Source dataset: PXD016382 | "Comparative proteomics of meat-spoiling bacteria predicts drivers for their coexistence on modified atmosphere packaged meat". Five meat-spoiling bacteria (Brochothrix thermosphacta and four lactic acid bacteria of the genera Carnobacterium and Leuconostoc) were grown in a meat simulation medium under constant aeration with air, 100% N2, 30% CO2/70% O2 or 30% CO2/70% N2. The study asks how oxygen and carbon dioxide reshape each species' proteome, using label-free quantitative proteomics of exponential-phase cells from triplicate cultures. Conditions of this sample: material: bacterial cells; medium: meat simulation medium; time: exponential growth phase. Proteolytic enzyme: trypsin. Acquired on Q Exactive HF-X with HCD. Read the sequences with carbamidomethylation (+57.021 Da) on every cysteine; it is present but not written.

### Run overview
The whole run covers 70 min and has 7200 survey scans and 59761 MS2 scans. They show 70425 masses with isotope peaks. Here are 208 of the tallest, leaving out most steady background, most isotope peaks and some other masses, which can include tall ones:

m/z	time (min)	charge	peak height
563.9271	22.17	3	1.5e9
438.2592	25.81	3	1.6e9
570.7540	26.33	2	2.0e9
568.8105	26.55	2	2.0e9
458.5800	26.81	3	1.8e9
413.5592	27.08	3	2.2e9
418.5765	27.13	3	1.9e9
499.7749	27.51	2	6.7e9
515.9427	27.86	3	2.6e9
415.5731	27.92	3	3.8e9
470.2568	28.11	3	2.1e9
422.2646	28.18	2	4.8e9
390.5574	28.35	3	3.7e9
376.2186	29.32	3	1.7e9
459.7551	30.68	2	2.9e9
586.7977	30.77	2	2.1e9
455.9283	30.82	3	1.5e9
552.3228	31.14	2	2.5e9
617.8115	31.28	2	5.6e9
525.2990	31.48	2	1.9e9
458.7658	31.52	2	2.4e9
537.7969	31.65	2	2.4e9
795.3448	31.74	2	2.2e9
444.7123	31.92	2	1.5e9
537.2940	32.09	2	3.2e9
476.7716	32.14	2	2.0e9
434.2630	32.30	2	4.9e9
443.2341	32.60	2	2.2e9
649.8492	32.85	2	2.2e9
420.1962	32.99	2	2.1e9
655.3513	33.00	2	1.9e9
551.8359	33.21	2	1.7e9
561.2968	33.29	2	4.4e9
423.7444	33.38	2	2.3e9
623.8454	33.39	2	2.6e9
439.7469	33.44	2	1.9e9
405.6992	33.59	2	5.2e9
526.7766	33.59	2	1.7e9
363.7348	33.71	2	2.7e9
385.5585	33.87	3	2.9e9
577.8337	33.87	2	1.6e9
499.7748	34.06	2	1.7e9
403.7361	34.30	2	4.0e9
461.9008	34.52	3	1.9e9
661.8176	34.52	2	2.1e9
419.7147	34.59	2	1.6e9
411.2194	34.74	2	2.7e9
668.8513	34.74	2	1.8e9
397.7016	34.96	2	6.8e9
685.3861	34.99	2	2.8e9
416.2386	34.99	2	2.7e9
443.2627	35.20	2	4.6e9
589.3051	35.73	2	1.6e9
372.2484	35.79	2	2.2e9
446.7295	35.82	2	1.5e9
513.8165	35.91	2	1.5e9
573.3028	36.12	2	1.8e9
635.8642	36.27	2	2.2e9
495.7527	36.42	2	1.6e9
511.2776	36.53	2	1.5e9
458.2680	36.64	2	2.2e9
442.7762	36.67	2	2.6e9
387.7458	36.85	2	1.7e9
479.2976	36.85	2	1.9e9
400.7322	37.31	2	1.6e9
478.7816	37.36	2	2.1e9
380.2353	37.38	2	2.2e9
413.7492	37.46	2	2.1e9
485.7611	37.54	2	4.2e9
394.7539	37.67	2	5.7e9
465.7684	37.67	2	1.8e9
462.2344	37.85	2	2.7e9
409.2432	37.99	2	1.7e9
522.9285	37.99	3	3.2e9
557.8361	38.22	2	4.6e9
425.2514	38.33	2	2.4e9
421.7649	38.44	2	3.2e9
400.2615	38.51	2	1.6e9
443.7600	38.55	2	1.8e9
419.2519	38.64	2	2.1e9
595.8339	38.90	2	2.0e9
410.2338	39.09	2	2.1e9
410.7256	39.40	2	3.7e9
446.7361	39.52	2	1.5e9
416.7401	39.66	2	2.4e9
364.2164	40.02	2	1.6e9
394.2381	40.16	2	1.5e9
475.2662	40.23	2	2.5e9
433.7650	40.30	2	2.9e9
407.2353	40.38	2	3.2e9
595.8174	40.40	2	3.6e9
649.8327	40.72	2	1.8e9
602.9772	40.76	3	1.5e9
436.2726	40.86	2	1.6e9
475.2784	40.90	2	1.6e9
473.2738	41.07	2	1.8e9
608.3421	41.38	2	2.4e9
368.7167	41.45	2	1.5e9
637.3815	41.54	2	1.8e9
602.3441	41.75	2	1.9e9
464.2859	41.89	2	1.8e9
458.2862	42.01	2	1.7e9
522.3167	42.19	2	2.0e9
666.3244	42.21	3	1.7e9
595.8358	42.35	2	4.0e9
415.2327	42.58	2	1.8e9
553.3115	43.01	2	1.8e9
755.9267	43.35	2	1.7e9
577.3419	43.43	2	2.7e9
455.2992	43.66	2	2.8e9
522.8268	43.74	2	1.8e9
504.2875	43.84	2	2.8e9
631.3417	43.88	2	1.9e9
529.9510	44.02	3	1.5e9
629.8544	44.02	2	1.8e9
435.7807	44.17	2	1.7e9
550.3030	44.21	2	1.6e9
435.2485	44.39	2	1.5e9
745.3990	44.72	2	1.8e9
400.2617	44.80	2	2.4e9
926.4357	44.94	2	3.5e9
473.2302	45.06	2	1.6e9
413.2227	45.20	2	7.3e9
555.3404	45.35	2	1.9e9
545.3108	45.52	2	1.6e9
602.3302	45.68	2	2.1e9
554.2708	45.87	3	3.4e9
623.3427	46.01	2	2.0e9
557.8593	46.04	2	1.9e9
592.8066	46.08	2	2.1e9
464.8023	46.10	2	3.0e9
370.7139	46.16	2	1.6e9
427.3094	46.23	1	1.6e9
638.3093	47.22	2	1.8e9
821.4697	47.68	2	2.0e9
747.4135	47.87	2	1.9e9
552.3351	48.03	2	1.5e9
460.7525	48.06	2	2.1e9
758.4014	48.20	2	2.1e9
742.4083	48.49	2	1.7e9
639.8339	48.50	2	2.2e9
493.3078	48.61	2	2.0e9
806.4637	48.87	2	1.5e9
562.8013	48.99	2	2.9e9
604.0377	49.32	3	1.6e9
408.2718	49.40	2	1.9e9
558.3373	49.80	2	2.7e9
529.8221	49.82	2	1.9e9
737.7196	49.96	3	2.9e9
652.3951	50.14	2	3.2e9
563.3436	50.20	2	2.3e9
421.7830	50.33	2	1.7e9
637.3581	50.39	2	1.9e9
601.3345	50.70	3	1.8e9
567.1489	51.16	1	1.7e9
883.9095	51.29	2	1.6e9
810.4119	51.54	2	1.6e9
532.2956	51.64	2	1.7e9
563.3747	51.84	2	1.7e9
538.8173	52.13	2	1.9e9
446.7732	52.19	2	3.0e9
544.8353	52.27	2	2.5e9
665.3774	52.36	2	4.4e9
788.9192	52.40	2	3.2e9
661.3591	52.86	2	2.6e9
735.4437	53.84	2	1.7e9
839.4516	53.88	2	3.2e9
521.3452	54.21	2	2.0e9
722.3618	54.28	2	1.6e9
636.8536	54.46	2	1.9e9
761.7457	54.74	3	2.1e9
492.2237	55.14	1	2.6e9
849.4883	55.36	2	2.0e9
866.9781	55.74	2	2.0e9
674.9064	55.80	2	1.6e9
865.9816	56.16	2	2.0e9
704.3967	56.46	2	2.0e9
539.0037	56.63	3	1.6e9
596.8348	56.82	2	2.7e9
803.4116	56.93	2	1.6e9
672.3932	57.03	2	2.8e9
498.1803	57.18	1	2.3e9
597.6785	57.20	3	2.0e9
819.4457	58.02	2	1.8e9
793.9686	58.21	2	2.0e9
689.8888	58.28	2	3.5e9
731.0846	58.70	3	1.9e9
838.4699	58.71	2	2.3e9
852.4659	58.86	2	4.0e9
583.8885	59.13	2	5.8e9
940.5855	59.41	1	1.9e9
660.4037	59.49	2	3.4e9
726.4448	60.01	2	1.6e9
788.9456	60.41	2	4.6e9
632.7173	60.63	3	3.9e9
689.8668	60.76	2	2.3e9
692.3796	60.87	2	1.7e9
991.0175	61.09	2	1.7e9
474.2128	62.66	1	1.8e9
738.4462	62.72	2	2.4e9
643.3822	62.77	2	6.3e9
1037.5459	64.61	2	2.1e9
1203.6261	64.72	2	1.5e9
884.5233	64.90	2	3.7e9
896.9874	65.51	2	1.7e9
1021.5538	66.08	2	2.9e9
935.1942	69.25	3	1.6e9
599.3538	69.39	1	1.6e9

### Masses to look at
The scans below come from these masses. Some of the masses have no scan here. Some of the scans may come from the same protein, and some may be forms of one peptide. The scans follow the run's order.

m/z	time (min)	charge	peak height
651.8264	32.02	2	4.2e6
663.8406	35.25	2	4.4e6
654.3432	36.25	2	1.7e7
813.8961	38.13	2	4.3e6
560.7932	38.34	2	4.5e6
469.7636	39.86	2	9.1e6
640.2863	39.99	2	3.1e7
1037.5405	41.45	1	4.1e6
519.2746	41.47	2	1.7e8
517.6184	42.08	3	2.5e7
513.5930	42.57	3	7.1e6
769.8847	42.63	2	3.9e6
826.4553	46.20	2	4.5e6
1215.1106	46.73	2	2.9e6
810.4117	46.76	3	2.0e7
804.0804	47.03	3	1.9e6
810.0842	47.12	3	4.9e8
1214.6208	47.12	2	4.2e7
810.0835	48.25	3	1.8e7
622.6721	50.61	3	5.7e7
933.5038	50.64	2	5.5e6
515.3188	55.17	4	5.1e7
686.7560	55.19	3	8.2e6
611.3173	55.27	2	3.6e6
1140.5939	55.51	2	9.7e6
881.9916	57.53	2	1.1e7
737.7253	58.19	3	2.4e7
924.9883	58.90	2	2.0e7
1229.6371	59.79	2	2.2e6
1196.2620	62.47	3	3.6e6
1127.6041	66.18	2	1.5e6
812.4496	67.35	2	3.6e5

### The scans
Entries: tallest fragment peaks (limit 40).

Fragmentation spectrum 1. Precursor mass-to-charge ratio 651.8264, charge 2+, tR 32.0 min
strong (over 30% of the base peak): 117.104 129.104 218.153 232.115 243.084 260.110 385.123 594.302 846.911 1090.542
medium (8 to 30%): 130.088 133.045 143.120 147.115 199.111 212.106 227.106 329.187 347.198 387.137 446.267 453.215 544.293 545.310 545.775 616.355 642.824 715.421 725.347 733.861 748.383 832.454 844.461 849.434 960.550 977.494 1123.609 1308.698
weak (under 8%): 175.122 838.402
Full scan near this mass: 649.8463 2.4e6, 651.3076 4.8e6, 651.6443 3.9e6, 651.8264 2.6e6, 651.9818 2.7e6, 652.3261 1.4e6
Interpreted peaks:
y1: 175.122
y4: 545.310
y6: 715.421
y7: 844.461
precursor-H2O(2+): 642.824
First choice: QSNEEVALQER [90%]
Protein: histidine kinase (CNY62_09995, A0A291KHN0)

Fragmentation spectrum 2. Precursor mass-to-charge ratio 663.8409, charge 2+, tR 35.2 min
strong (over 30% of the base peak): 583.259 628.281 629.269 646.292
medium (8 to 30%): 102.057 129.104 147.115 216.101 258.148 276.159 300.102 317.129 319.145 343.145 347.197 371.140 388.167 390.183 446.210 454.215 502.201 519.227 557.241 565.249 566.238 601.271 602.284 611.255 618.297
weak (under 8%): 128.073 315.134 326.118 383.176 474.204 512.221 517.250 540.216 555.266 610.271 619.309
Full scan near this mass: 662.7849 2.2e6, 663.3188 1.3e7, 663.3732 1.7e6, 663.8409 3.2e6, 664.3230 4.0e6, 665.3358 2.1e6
Interpreted peaks: none
First choice: not identified

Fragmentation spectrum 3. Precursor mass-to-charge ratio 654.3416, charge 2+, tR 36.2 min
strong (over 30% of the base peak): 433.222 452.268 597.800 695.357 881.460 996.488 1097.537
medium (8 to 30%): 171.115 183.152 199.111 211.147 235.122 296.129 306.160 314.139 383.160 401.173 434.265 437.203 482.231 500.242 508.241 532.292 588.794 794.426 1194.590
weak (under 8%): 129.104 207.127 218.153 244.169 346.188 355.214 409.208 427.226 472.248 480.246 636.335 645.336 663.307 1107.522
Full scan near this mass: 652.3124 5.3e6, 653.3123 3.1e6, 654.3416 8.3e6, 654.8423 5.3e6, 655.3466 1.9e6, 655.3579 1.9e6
Interpreted peaks:
y3: 346.188
y4: 433.222
y5: 532.292
y6: 695.357
y7: 794.426
y8: 881.460
y9: 996.488
y10: 1097.537
y11: 1194.590
y11(2+): 597.800
b2: 211.147
b4: 427.226
y11-H2O(2+): 588.794
a2: 183.152
precursor-H2O(2+): 645.336
internal-PT-CO: 171.115
internal-PT: 199.111
internal-PTD-H2O: 296.129
internal-PTD: 314.139
internal-PTDS: 401.173
internal-PTDSV: 500.242
internal-PTDSVY: 663.307
First choice: IPTDSVYVSNGR [99%]
Protein: 5-deoxy-glucuronate isomerase (iolB, A0A1D2LCL4)

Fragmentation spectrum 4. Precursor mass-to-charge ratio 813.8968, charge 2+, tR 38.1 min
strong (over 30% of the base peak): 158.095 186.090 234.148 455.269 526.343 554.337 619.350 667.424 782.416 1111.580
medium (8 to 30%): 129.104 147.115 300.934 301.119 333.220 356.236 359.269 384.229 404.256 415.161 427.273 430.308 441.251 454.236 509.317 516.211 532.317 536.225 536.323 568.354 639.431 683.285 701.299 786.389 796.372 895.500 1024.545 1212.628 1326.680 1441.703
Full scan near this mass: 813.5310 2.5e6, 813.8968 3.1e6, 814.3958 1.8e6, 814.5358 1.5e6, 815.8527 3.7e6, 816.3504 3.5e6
Interpreted peaks:
y1: 147.115
y2: 234.148
y3: 333.220
y4: 404.256
y5: 532.317
y6: 619.350
y7: 782.416
y8: 895.500
y9: 1024.545
y10: 1111.580
y11: 1212.628
y12: 1326.680
y13: 1441.703
b2: 186.090
b3: 301.119
b4: 415.161
b5: 516.211
y1-H2O: 129.104
a2: 158.095
First choice: NADNTSELYSQAVSK [99%]
Protein: Small ribosomal subunit protein bS20 (rpsT, A0A1D2LFN6)

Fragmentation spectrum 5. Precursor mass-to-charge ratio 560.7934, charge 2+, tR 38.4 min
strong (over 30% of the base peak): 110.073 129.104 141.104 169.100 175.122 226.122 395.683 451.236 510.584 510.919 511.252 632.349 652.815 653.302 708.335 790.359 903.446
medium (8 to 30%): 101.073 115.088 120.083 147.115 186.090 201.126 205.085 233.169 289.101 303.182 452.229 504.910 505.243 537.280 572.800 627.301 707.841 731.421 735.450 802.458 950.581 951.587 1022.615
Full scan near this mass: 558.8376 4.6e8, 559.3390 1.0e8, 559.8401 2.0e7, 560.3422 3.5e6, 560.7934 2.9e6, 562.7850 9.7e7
Interpreted peaks:
y2: 205.085
b6: 632.349
b7: 731.421
b8: 802.458
imm(F): 120.083
First choice: KFDAAVVANAD [65%]
Protein: Small ribosomal subunit protein bS20 (rpsT, A0A1D2LFN6), if the peptide is right

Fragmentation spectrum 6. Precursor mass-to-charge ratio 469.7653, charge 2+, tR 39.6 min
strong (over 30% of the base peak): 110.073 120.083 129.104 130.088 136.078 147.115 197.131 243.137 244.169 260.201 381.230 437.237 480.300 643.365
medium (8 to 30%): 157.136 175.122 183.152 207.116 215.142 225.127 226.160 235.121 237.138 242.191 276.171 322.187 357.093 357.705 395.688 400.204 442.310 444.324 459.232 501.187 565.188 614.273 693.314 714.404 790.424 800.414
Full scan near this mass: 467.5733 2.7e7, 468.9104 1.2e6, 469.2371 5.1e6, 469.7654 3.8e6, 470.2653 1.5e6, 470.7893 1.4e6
Interpreted peaks:
y1: 147.115
y2: 244.169
y3: 381.230
y4: 480.300
y5: 643.365
y5(2+): 322.187
y6: 714.404
y6(2+): 357.705
b2: 225.127
b4: 459.232
y1-H2O: 129.104
y1-NH3: 130.088
y2-H2O: 226.160
b2-H2O: 207.116
a2: 197.131
internal-HP: 235.121
internal-VH: 237.138
internal-YVH: 400.204
imm(H): 110.073
imm(Y): 136.078
First choice: (-17.03)-QLAYVHPK [99%]
Protein: Amino acid permease (steT, A0A1D2KTR7)

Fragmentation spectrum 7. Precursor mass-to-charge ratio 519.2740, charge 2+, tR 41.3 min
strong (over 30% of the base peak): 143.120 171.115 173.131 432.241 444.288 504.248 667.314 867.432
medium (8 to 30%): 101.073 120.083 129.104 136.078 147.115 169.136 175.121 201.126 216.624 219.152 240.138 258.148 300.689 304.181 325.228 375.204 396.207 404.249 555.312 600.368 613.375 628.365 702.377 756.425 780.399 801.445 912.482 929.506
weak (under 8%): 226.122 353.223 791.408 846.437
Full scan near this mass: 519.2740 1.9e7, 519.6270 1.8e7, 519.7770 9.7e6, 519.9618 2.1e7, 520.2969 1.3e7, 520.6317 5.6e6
Interpreted peaks:
y1: 175.121
y3: 375.204
y4: 504.248
y5: 667.314
y6: 780.399
y7: 867.432
b2: 171.115
b3: 258.148
b3-H2O: 240.138
b4-H2O: 353.223
a2: 143.120
internal-LS-CO: 173.131
internal-LS: 201.126
imm(Y): 136.078
First choice: GLSLYEAER [99%]
Protein: Fe-S cluster assembly protein SufD (sufD, A0A1D2LDN5)
Likely interfering peptide: RFQPVQVEEPSIK [z=3] - y1 147.115, b2 304.181, b3 432.241, y4 444.288, b5 628.365, y6 702.377, b6 756.425, y7 801.445, y8 929.506

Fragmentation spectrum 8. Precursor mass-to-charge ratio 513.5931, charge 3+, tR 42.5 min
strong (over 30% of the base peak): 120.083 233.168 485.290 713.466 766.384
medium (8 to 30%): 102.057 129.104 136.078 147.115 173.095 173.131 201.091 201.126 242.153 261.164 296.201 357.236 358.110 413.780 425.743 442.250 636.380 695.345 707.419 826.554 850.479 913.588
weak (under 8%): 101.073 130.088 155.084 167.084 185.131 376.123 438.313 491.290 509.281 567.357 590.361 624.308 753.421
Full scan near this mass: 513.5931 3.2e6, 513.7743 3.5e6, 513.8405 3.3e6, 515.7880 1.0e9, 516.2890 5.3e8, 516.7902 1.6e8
Interpreted peaks:
y1: 147.115
y4: 491.290
y5: 590.361
y6: 753.421
y7: 850.479
y7(2+): 425.743
b2: 201.091
y1-H2O: 129.104
y1-NH3: 130.088
a2: 173.095
imm(E): 102.057
imm(Y): 136.078
First choice: AEEMDLPYVDKTK [99%]
Protein: Fe-S cluster assembly protein SufD (sufD, A0A1D2LDN5)
Likely interfering peptide: FIAADFNTK [z=2] - b2 261.164, y4 509.281, y5 624.308, y6 695.345, y7 766.384

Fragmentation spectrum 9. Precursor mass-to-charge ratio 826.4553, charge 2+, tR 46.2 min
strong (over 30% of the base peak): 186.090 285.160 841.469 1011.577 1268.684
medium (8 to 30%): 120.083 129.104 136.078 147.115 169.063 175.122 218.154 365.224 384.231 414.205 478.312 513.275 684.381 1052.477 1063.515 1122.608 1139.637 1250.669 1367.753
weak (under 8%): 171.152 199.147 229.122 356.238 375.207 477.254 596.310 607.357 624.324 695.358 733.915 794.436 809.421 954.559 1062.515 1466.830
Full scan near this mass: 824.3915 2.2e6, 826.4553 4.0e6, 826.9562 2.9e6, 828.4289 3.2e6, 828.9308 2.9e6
Interpreted peaks:
y1: 147.115
y2: 218.154
y3: 365.224
y4: 478.312
y5: 607.357
y7: 841.469
y8: 954.559
y9: 1011.577
y10: 1139.637
y11: 1268.684
y12: 1367.753
y12(2+): 684.381
y13: 1466.830
y13(2+): 733.915
b2: 186.090
b3: 285.160
b4: 384.231
b5: 513.275
y1-H2O: 129.104
y10-NH3: 1122.608
y11-H2O: 1250.669
b2-NH3: 169.063
a4: 356.238
internal-VV-CO: 171.152
internal-VV: 199.147
internal-VE: 229.122
internal-VEQG: 414.205
internal-LPHE: 477.254
internal-PHELF: 624.324
internal-PHELFA: 695.358
imm(F): 120.083
First choice: GQVVEQGLPHELFAK [99%]
Protein: Thiol reductant ABC exporter subunit CydD (cydD, A0A1D2KGK7)

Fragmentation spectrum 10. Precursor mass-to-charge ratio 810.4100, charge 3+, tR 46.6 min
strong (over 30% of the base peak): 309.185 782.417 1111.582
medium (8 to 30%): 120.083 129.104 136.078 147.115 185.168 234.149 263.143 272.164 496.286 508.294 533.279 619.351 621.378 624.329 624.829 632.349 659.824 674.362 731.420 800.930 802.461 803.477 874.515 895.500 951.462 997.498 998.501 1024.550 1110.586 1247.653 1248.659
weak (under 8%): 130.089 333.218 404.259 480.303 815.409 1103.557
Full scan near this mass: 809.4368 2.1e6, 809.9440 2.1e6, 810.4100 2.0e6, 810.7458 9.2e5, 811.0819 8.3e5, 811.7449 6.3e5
Against scan 4, this peptide measures about 802.43 Da heavier. Recurring here: that scan's y2, y3, y4, y6, y7, y8, y9 and y10. Moved by the same mass: scan 4's b3 to 1103.557 (b11 here).
Interpreted peaks:
y1: 147.115
y2: 234.149
y3: 333.218
y4: 404.259
y6: 619.351
y7: 782.417
y8: 895.500
y9: 1024.550
y10: 1111.582
b5: 533.279
b6: 632.349
b7: 731.420
b8: 802.461
b11: 1103.557
b13(2+): 659.824
y1-H2O: 129.104
y1-NH3: 130.089
b16-H2O(2+): 815.409
imm(F): 120.083
imm(Y): 136.078
First choice: KFDAAVVAN(+0.98)ADNTSELYSQAVSK [90%]
Protein: Small ribosomal subunit protein bS20 (rpsT, A0A1D2LFN6)

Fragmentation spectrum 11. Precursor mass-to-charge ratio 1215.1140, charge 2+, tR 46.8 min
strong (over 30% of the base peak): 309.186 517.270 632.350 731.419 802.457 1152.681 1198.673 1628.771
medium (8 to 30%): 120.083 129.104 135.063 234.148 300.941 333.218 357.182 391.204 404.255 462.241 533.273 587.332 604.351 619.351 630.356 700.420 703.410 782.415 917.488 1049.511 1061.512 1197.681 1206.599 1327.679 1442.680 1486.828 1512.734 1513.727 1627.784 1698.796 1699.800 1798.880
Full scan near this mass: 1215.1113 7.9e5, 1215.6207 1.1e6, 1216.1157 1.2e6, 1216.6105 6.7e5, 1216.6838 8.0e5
Same neutral mass as scan 10, at another charge and at about the same time. The peaks in common include scan 10's b6, b7, b8, y2, y3, y4, y6 and y7.
Interpreted peaks:
y2: 234.148
y3: 333.218
y4: 404.255
y6: 619.351
y7: 782.415
y14: 1512.734
y15: 1627.784
y16: 1698.796
b3: 391.204
b4: 462.241
b5: 533.273
b6: 632.350
b7: 731.419
b8: 802.457
b9: 917.488
y1-H2O: 129.104
a6: 604.351
precursor-NH3(2+): 1206.599
internal-DAAV: 357.182
imm(F): 120.083
y14 iso1: 1513.727
First choice: KFDAAVVAN(+0.98)ADNTSELYSQAVSK [70%]; else KFDAAVVANADN(+0.98)TSELYSQAVSK [25%]
The doubt is over which residue is modified.
Protein: Small ribosomal subunit protein bS20 (rpsT, A0A1D2LFN6)

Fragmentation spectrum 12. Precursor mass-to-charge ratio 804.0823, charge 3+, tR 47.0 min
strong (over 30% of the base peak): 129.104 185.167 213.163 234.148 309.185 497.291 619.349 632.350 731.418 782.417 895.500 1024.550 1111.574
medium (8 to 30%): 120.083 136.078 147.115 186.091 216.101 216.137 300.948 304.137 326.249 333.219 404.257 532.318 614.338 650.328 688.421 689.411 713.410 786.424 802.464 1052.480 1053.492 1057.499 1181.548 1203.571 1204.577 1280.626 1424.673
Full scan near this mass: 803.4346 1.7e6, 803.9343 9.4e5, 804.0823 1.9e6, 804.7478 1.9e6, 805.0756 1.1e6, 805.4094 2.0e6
Interpreted peaks:
y1: 147.115
y2: 234.148
y3: 333.219
y4: 404.257
y5: 532.318
y6: 619.349
y7: 782.417
y8: 895.500
y9: 1024.550
y10: 1111.574
b6: 632.350
b7: 731.418
b8: 802.464
b13(2+): 650.328
y1-H2O: 129.104
y2-H2O: 216.137
b6-H2O: 614.338
b7-H2O: 713.410
internal-AN: 186.091
internal-NT: 216.101
imm(F): 120.083
imm(Y): 136.078
First choice: KFDAAVVANAD(-18.01)NTSELYSQAVSK [45%]; else KFDAAVVANADNT(-18.01)SELYSQAVSK [40%]
The doubt is over which residue is modified.
Protein: Small ribosomal subunit protein bS20 (rpsT, A0A1D2LFN6)

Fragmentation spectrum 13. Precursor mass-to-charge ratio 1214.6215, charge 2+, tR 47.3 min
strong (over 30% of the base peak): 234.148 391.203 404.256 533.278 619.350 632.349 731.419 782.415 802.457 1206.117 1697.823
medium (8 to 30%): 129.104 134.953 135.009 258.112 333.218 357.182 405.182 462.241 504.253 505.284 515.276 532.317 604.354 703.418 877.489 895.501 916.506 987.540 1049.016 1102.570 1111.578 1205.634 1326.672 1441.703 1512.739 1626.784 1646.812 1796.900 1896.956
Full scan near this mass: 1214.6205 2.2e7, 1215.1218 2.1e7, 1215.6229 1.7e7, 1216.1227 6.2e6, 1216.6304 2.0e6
Against scan 10, this peptide measures about 0.98 Da lighter. Recurring here: scan 10's b8, y2, y3, y4, y6, y7, y8 and y10. Shifted by that mass: that scan's b11 to 1102.570.
Interpreted peaks:
y2: 234.148
y3: 333.218
y4: 404.256
y5: 532.317
y6: 619.350
y7: 782.415
y8: 895.501
y10: 1111.578
y12: 1326.672
y13: 1441.703
y14: 1512.739
y15: 1626.784
y16: 1697.823
y17: 1796.900
b3: 391.203
b4: 462.241
b5: 533.278
b6: 632.349
b7: 731.419
b8: 802.457
b9: 916.506
b10: 987.540
b11: 1102.570
b16: 1646.812
y1-H2O: 129.104
y8-H2O: 877.489
a5: 505.284
a6: 604.354
precursor-NH3(2+): 1206.117
internal-DAA: 258.112
internal-DAAV: 357.182
internal-FDAA: 405.182
First choice: KFDAAVVANADNTSELYSQAVSK [99%]
Protein: Small ribosomal subunit protein bS20 (rpsT, A0A1D2LFN6)

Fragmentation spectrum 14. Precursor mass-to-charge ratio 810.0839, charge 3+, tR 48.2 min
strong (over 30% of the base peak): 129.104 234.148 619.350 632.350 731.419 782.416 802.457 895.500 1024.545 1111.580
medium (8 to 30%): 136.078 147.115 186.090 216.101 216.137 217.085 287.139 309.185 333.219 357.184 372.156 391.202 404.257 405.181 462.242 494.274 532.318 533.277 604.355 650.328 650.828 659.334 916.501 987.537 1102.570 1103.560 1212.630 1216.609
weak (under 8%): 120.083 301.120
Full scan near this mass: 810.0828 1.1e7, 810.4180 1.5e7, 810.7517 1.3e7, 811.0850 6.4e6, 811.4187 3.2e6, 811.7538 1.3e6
Same neutral mass as scan 13, in a different charge state. Shared peaks include scan 13's y2, y3, y4, y5, y6, y7, y8 and y10.
Interpreted peaks:
y1: 147.115
y2: 234.148
y3: 333.219
y4: 404.257
y5: 532.318
y6: 619.350
y7: 782.416
y8: 895.500
y9: 1024.545
y10: 1111.580
y11: 1212.630
b3: 391.202
b4: 462.242
b5: 533.277
b6: 632.350
b7: 731.419
b8: 802.457
b9: 916.501
b10: 987.537
b10(2+): 494.274
b11: 1102.570
b12: 1216.609
b13(2+): 659.334
y1-H2O: 129.104
y2-H2O: 216.137
b13-H2O(2+): 650.328
b13-NH3(2+): 650.828
a6: 604.355
internal-AN: 186.090
internal-NT: 216.101
internal-SE: 217.085
internal-SQA: 287.139
internal-NAD: 301.120
internal-DAAV: 357.184
internal-ANAD: 372.156
internal-FDAA: 405.181
imm(F): 120.083
imm(Y): 136.078
First choice: KFDAAVVANADNTSELYSQAVSK [99%]
Protein: Small ribosomal subunit protein bS20 (rpsT, A0A1D2LFN6)

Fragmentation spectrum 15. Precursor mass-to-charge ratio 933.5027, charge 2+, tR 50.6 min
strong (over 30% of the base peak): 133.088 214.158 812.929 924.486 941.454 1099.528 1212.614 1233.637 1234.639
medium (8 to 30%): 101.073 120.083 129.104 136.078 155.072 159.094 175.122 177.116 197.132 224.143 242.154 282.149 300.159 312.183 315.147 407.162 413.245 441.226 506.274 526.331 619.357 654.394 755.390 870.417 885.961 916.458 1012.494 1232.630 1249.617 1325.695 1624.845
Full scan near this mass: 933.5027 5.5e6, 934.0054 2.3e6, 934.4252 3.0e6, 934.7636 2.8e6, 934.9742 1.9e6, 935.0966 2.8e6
Interpreted peaks:
y1: 175.122
y2: 312.183
y3: 441.226
y6: 755.390
y7: 870.417
y8: 941.454
y9: 1012.494
y10: 1099.528
y11: 1212.614
y12: 1325.695
y15: 1624.845
y15(2+): 812.929
b2: 242.154
b6: 654.394
b2-H2O: 224.143
a1: 101.073
a2: 214.158
precursor-H2O(2+): 924.486
internal-PTT-H2O: 282.149
internal-PTT: 300.159
internal-LPTT: 413.245
internal-PTTLI: 526.331
First choice: QLPTTLISAADNTVEHR [99%]
Protein: 5-deoxy-glucuronate isomerase (iolB, A0A1D2LCL4)

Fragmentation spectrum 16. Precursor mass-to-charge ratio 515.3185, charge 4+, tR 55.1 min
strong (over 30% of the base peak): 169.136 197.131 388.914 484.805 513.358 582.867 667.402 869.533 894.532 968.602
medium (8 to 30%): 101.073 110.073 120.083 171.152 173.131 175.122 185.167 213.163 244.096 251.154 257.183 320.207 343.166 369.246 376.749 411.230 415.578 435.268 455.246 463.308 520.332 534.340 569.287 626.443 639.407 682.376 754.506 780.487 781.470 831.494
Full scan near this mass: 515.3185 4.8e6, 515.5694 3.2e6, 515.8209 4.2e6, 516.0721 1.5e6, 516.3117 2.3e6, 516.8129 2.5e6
Interpreted peaks:
y1: 175.122
y4: 513.358
y4(2+): 257.183
y5: 626.443
y6: 754.506
y7: 869.533
y7(2+): 435.268
y8: 968.602
y8(2+): 484.805
y9(2+): 534.340
y10(2+): 582.867
y10(3+): 388.914
b2: 213.163
b4: 463.308
b5: 520.332
b6: 667.402
b7: 780.487
b8: 894.532
y6-NH3(2+): 369.246
a2: 185.167
a6: 639.407
internal-PV-CO: 169.136
internal-PV: 197.131
internal-DQ: 244.096
internal-IH: 251.154
internal-VDQ: 343.166
internal-PVVD: 411.230
internal-IHGF: 455.246
imm(Q): 101.073
imm(H): 110.073
imm(F): 120.083
First choice: LVIHGFLNPVVDQLPIKR [99%]
Protein: Fe-S cluster assembly protein SufD (sufD, A0A1D2LDN5)

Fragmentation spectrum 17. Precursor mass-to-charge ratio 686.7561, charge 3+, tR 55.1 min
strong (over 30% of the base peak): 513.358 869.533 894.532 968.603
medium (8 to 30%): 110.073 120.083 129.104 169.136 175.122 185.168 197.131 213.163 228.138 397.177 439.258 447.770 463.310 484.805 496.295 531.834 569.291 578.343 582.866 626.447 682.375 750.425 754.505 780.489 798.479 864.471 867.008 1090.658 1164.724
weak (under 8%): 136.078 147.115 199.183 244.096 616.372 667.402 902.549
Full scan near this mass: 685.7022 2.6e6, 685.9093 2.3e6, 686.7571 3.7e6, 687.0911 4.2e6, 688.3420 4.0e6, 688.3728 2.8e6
The same neutral mass as scan 16, in a different charge state and at about the same time. Recurring here: scan 16's y1, y4, y5, y6, y7, y8, y8(2+) and y10(2+).
Interpreted peaks:
y1: 175.122
y4: 513.358
y5: 626.447
y6: 754.505
y7: 869.533
y8: 968.603
y8(2+): 484.805
y10: 1164.724
y10(2+): 582.866
y14(2+): 798.479
y15(2+): 867.008
y15(3+): 578.343
b2: 213.163
b4: 463.310
b6: 667.402
b7: 780.489
b8: 894.532
b8(2+): 447.770
b9(2+): 496.295
b10: 1090.658
b8-NH3(2+): 439.258
a2: 185.168
internal-PV-CO: 169.136
internal-PV: 197.131
internal-LN: 228.138
internal-DQ: 244.096
imm(H): 110.073
imm(F): 120.083
First choice: LVIHGFLNPVVDQLPIKR [99%]
Protein: Fe-S cluster assembly protein SufD (sufD, A0A1D2LDN5)

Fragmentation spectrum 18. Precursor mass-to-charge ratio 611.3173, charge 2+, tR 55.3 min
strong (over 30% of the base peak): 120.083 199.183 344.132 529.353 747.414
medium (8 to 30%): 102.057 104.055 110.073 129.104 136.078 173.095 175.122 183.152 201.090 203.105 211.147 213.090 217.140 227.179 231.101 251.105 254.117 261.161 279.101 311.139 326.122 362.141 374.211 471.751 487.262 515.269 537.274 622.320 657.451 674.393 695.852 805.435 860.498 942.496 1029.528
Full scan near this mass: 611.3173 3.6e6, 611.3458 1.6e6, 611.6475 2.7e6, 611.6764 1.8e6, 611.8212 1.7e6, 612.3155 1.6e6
Interpreted peaks:
y2: 261.161
y4: 537.274
y6: 747.414
y6(2+): 374.211
y7: 860.498
b2: 231.101
b3: 362.141
y1-H2O: 129.104
b2-H2O: 213.090
b3-H2O: 344.132
a1: 102.057
a2: 203.105
internal-LP-CO: 183.152
internal-LP: 211.147
internal-PLFE: 487.262
imm(M): 104.055
imm(F): 120.083
First choice: ETMLPLFENK [90%]
Protein: Thiol reductant ABC exporter subunit CydD (cydD, A0A1D2KGK7)

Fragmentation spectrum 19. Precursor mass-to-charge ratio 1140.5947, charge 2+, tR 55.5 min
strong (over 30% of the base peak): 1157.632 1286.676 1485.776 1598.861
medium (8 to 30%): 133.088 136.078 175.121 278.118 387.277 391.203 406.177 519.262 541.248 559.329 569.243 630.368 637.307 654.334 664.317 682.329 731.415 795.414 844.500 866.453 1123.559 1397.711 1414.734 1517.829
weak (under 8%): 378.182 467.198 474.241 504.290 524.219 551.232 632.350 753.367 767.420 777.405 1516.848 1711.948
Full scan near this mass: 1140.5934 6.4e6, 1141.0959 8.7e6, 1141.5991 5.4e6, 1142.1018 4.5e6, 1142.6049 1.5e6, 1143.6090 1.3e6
Interpreted peaks:
y1: 175.121
y3: 387.277
y5: 559.329
y6: 630.368
y7: 731.415
y8: 844.500
y11: 1157.632
y12: 1286.676
y13: 1414.734
y14: 1485.776
y15: 1598.861
y16: 1711.948
b5: 406.177
b6: 569.243
b7: 682.329
b8: 795.414
b9: 866.453
b11: 1123.559
y13-NH3: 1397.711
b6-H2O: 551.232
b7-H2O: 664.317
b8-H2O: 777.405
a5: 378.182
a6: 541.248
a7: 654.334
a8: 767.420
internal-YGG: 278.118
internal-GGYI: 391.203
imm(Y): 136.078
First choice: GAYGGYILAQEPSEITAGDVIR [99%]
Protein: Rrf2 family transcriptional regulator (cymR, A0A1D2KB65)

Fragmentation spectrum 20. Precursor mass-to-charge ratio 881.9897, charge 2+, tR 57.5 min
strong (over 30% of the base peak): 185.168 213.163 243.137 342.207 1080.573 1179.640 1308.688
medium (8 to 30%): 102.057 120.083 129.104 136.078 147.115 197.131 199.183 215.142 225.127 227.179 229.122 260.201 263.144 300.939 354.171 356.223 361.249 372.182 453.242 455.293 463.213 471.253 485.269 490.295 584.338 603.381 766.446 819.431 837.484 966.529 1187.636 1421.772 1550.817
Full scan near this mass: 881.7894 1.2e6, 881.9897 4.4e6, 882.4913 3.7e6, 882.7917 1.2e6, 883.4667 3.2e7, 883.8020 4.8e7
Interpreted peaks:
y1: 147.115
y2: 260.201
y3: 361.249
y4: 490.295
y5: 603.381
y6: 766.446
y7: 837.484
y8: 966.529
y9: 1080.573
y10: 1179.640
y11: 1308.688
y12: 1421.772
y13: 1550.817
b2: 213.163
b3: 342.207
b4: 455.293
b5: 584.338
y1-H2O: 129.104
a2: 185.168
internal-TL-H2O: 197.131
internal-TL: 215.142
internal-LE-H2O: 225.127
internal-EV: 229.122
internal-LE: 243.137
internal-ELE-H2O: 354.171
internal-LEL: 356.223
internal-ELE: 372.182
internal-ELEV: 471.253
internal-LELE: 485.269
imm(E): 102.057
imm(Y): 136.078
First choice: VLELEVNEAYIETLK [99%]
Protein: 5-deoxy-glucuronate isomerase (iolB, A0A1D2LCL4)

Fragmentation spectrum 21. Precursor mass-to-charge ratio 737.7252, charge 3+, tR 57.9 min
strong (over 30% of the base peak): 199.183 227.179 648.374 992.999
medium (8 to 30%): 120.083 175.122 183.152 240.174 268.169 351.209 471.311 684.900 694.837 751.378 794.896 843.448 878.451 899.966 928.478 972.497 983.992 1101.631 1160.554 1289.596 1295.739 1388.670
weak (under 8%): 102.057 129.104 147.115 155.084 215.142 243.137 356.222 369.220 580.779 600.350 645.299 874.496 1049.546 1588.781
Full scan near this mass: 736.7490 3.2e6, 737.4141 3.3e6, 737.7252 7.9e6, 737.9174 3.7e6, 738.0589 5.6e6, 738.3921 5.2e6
Interpreted peaks:
y1: 175.122
y4: 471.311
y5: 600.350
y7: 843.448
y8: 972.497
y10: 1160.554
y10(2+): 580.779
y11: 1289.596
y11(2+): 645.299
y12: 1388.670
y12(2+): 694.837
y13(2+): 751.378
y14: 1588.781
y14(2+): 794.896
y16(2+): 899.966
y17(2+): 928.478
y18(2+): 992.999
y19(2+): 1049.546
b2: 227.179
b3: 356.222
y18-H2O(2+): 983.992
a2: 199.183
internal-GP: 155.084
internal-LE-CO: 215.142
internal-LE: 243.137
internal-GPI: 268.169
imm(E): 102.057
First choice: LLEGPISLVEGMENEEPAKR [99%]
Protein: Rrf2 family transcriptional regulator (cymR, A0A1D2KB65)

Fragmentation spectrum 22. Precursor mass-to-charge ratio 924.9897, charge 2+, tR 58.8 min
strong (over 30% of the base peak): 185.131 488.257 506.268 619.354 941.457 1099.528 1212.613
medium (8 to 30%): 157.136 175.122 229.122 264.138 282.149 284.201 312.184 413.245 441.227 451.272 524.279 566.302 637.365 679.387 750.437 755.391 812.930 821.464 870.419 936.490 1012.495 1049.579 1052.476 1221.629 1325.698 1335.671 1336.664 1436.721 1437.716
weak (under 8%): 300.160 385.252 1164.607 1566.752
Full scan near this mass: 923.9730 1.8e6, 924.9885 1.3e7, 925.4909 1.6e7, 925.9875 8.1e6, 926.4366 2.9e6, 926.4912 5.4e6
Interpreted peaks:
y1: 175.122
y3: 451.272
y4: 566.302
y5: 679.387
y7: 821.464
y8: 936.490
y9: 1049.579
y10: 1164.607
y11: 1221.629
y12: 1335.671
y13: 1436.721
b2: 185.131
b3: 284.201
b4: 413.245
a2: 157.136
a4: 385.252
internal-IDA: 300.160
y12 iso1: 1336.664
y13 iso1: 1437.716
First choice: ALVETNGDIDAAIDYLR [85%]
Protein: Elongation factor Ts (tsf, A0A1D2K631)

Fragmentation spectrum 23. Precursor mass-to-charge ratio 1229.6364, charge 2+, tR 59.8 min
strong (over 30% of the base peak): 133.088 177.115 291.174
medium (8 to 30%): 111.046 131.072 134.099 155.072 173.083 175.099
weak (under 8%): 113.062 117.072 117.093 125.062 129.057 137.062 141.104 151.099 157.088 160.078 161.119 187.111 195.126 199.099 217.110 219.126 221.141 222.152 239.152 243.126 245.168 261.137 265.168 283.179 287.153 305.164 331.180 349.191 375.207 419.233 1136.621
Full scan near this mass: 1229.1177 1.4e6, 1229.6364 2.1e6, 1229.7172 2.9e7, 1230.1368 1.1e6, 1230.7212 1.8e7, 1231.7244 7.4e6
Interpreted peaks:
y10: 1136.621
First choice: DNATVTYGAVDTLGVNVTTYLNR at M+1 [40%]
Protein: Fe-S cluster assembly protein SufD (sufD, A0A1D2LDN5), if the peptide is right

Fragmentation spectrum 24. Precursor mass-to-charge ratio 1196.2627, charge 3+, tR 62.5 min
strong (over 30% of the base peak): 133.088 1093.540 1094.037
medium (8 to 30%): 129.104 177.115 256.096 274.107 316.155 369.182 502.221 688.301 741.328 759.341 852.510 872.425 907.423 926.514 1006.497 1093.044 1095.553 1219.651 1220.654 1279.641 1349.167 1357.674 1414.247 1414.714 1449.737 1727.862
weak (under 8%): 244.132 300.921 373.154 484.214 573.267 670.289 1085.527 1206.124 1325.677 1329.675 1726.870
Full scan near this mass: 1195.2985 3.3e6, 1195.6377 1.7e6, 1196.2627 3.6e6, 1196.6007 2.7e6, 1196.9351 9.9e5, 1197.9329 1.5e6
Interpreted peaks:
y9: 907.423
y10: 1006.497
y23(2+): 1206.124
y24(2+): 1279.641
y26(2+): 1357.674
y28(2+): 1449.737
b3: 274.107
b5: 502.221
b6: 688.301
b7: 759.341
b8: 872.425
y1-H2O: 129.104
y26-CH4SO(2+): 1325.677
y26-NH3(2+): 1349.167
y33-H2O(2+): 1726.870
b3-H2O: 256.096
b4-H2O: 369.182
b5-H2O: 484.214
b6-H2O: 670.289
b7-H2O: 741.328
internal-SLD: 316.155
internal-DWA: 373.154
First choice: DASLDWALGVM(+15.99)NNGNTVINHLTNLVGNNSSSDVK at M+1 [55%]
Protein: Fe-S cluster assembly protein SufD (sufD, A0A1D2LDN5), if the peptide is right

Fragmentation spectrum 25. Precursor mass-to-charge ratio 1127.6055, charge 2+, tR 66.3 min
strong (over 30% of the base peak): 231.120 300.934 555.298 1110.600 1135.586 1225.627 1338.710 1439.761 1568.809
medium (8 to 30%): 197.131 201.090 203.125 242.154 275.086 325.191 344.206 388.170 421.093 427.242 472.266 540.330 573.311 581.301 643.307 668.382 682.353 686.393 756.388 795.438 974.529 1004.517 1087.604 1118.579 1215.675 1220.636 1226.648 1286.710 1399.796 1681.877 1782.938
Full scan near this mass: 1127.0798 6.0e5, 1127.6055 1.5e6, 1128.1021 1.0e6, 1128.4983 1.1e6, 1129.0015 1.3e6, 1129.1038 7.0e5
Interpreted peaks:
y5: 581.301
y6: 682.353
y7: 795.438
y10: 1110.600
y11: 1225.627
y12: 1338.710
y13: 1439.761
y14: 1568.809
y15: 1681.877
y16: 1782.938
b2: 231.120
b3: 344.206
b4: 472.266
b5: 573.311
b6: 686.393
b5-H2O: 555.298
b6-H2O: 668.382
a2: 203.125
internal-AE: 201.090
internal-LQ: 242.154
First choice: MVLQTIETIDPAFITSFAEK [99%]
Protein: Fe-S cluster assembly protein SufD (sufD, A0A1D2LDN5)

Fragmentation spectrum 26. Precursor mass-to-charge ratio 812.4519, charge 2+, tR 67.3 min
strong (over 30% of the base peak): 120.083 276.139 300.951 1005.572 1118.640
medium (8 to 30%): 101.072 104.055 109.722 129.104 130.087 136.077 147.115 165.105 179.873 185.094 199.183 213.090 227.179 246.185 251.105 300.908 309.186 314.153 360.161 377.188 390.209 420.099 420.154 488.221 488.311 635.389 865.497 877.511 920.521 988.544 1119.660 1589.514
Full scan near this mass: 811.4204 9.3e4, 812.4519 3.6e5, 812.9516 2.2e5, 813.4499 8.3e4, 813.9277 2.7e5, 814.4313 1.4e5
Interpreted peaks:
y1: 147.115
y2: 246.185
y4: 488.311
y5: 635.389
y7: 877.511
y8: 1005.572
y9: 1118.640
y1-H2O: 129.104
y1-NH3: 130.087
y8-NH3: 988.544
b2-H2O: 213.090
b3-H2O: 360.161
b4-H2O: 488.221
internal-FQ: 276.139
internal-TFQ: 377.188
internal-ELF: 390.209
imm(Q): 101.072
imm(F): 120.083
First choice: ETFQLQELFEIVK [90%]
Protein: histidine kinase (CNY62_09995, A0A291KHN0)

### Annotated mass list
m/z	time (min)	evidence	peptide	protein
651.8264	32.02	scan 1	QSNEEVALQER	histidine kinase (A0A291KHN0)
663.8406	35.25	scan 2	no label	-
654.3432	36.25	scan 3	IPTDSVYVSNGR	iolB
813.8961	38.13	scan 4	NADNTSELYSQAVSK	rpsT
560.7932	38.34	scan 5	KFDAAVVANAD (uncertain)	rpsT, if the peptide is right
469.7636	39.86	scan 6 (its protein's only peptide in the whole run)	(-17.03)-QLAYVHPK	steT (rests on one peptide)
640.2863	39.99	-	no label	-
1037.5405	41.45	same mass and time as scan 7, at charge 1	GLSLYEAER	sufD
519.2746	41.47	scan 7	GLSLYEAER	sufD
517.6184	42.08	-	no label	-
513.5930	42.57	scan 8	AEEMDLPYVDKTK	sufD
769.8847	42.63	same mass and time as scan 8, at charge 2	AEEMDLPYVDKTK	sufD
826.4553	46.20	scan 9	GQVVEQGLPHELFAK	cydD
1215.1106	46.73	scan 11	KFDAAVVAN(+0.98)ADNTSELYSQAVSK (site uncertain)	rpsT
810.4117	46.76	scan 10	KFDAAVVAN(+0.98)ADNTSELYSQAVSK	rpsT
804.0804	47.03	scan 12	KFDAAVVANAD(-18.01)NTSELYSQAVSK (site uncertain)	rpsT
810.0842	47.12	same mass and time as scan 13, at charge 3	KFDAAVVANADNTSELYSQAVSK	rpsT
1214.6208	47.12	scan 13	KFDAAVVANADNTSELYSQAVSK	rpsT
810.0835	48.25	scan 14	KFDAAVVANADNTSELYSQAVSK	rpsT
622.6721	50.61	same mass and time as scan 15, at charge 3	QLPTTLISAADNTVEHR	iolB
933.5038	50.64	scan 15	QLPTTLISAADNTVEHR	iolB
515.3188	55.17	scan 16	LVIHGFLNPVVDQLPIKR	sufD
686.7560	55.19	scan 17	LVIHGFLNPVVDQLPIKR	sufD
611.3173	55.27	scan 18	ETMLPLFENK	cydD
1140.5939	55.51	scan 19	GAYGGYILAQEPSEITAGDVIR	cymR
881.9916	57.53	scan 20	VLELEVNEAYIETLK	iolB
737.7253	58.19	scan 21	LLEGPISLVEGMENEEPAKR	cymR
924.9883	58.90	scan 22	ALVETNGDIDAAIDYLR	tsf
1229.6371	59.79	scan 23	DNATVTYGAVDTLGVNVTTYLNR at M+1 (only a guess)	sufD, if the peptide is right
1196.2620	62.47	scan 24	DASLDWALGVM(+15.99)NNGNTVINHLTNLVGNNSSSDVK at M+1 (uncertain)	sufD, if the peptide is right
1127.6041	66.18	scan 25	MVLQTIETIDPAFITSFAEK	sufD
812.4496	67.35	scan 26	ETFQLQELFEIVK	histidine kinase (A0A291KHN0)

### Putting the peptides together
- Scans 1 and 26: 2 peptides of histidine kinase (CNY62_09995, A0A291KHN0). These scans cover residues 238-248 and 322-334 of its 473 residues.
- Scans 3, 15 and 20: 3 peptides of 5-deoxy-glucuronate isomerase (iolB, A0A1D2LCL4). These scans cover residues 33-47, 82-93 and 115-131 of its 268 residues.
- Scans 4, 10, 11, 12, 13 and 14: 2 peptides of Small ribosomal subunit protein bS20 (rpsT, A0A1D2LFN6). These scans cover residues 34-56 of its 84 residues. Scan 5 may belong here too.
- Scans 7, 8, 16, 17 and 25: 4 peptides of Fe-S cluster assembly protein SufD (sufD, A0A1D2LDN5). These scans cover residues 1-20, 38-50 and 395-421 of its 436 residues. Scans 23 and 24 may belong here too.
- Scans 9 and 18: 2 peptides of Thiol reductant ABC exporter subunit CydD (cydD, A0A1D2KGK7). These scans cover residues 509-518 and 542-556 of its 570 residues.
- Scans 19 and 21: 2 peptides of Rrf2 family transcriptional regulator (cymR, A0A1D2KB65). These scans cover residues 60-101 of its 139 residues.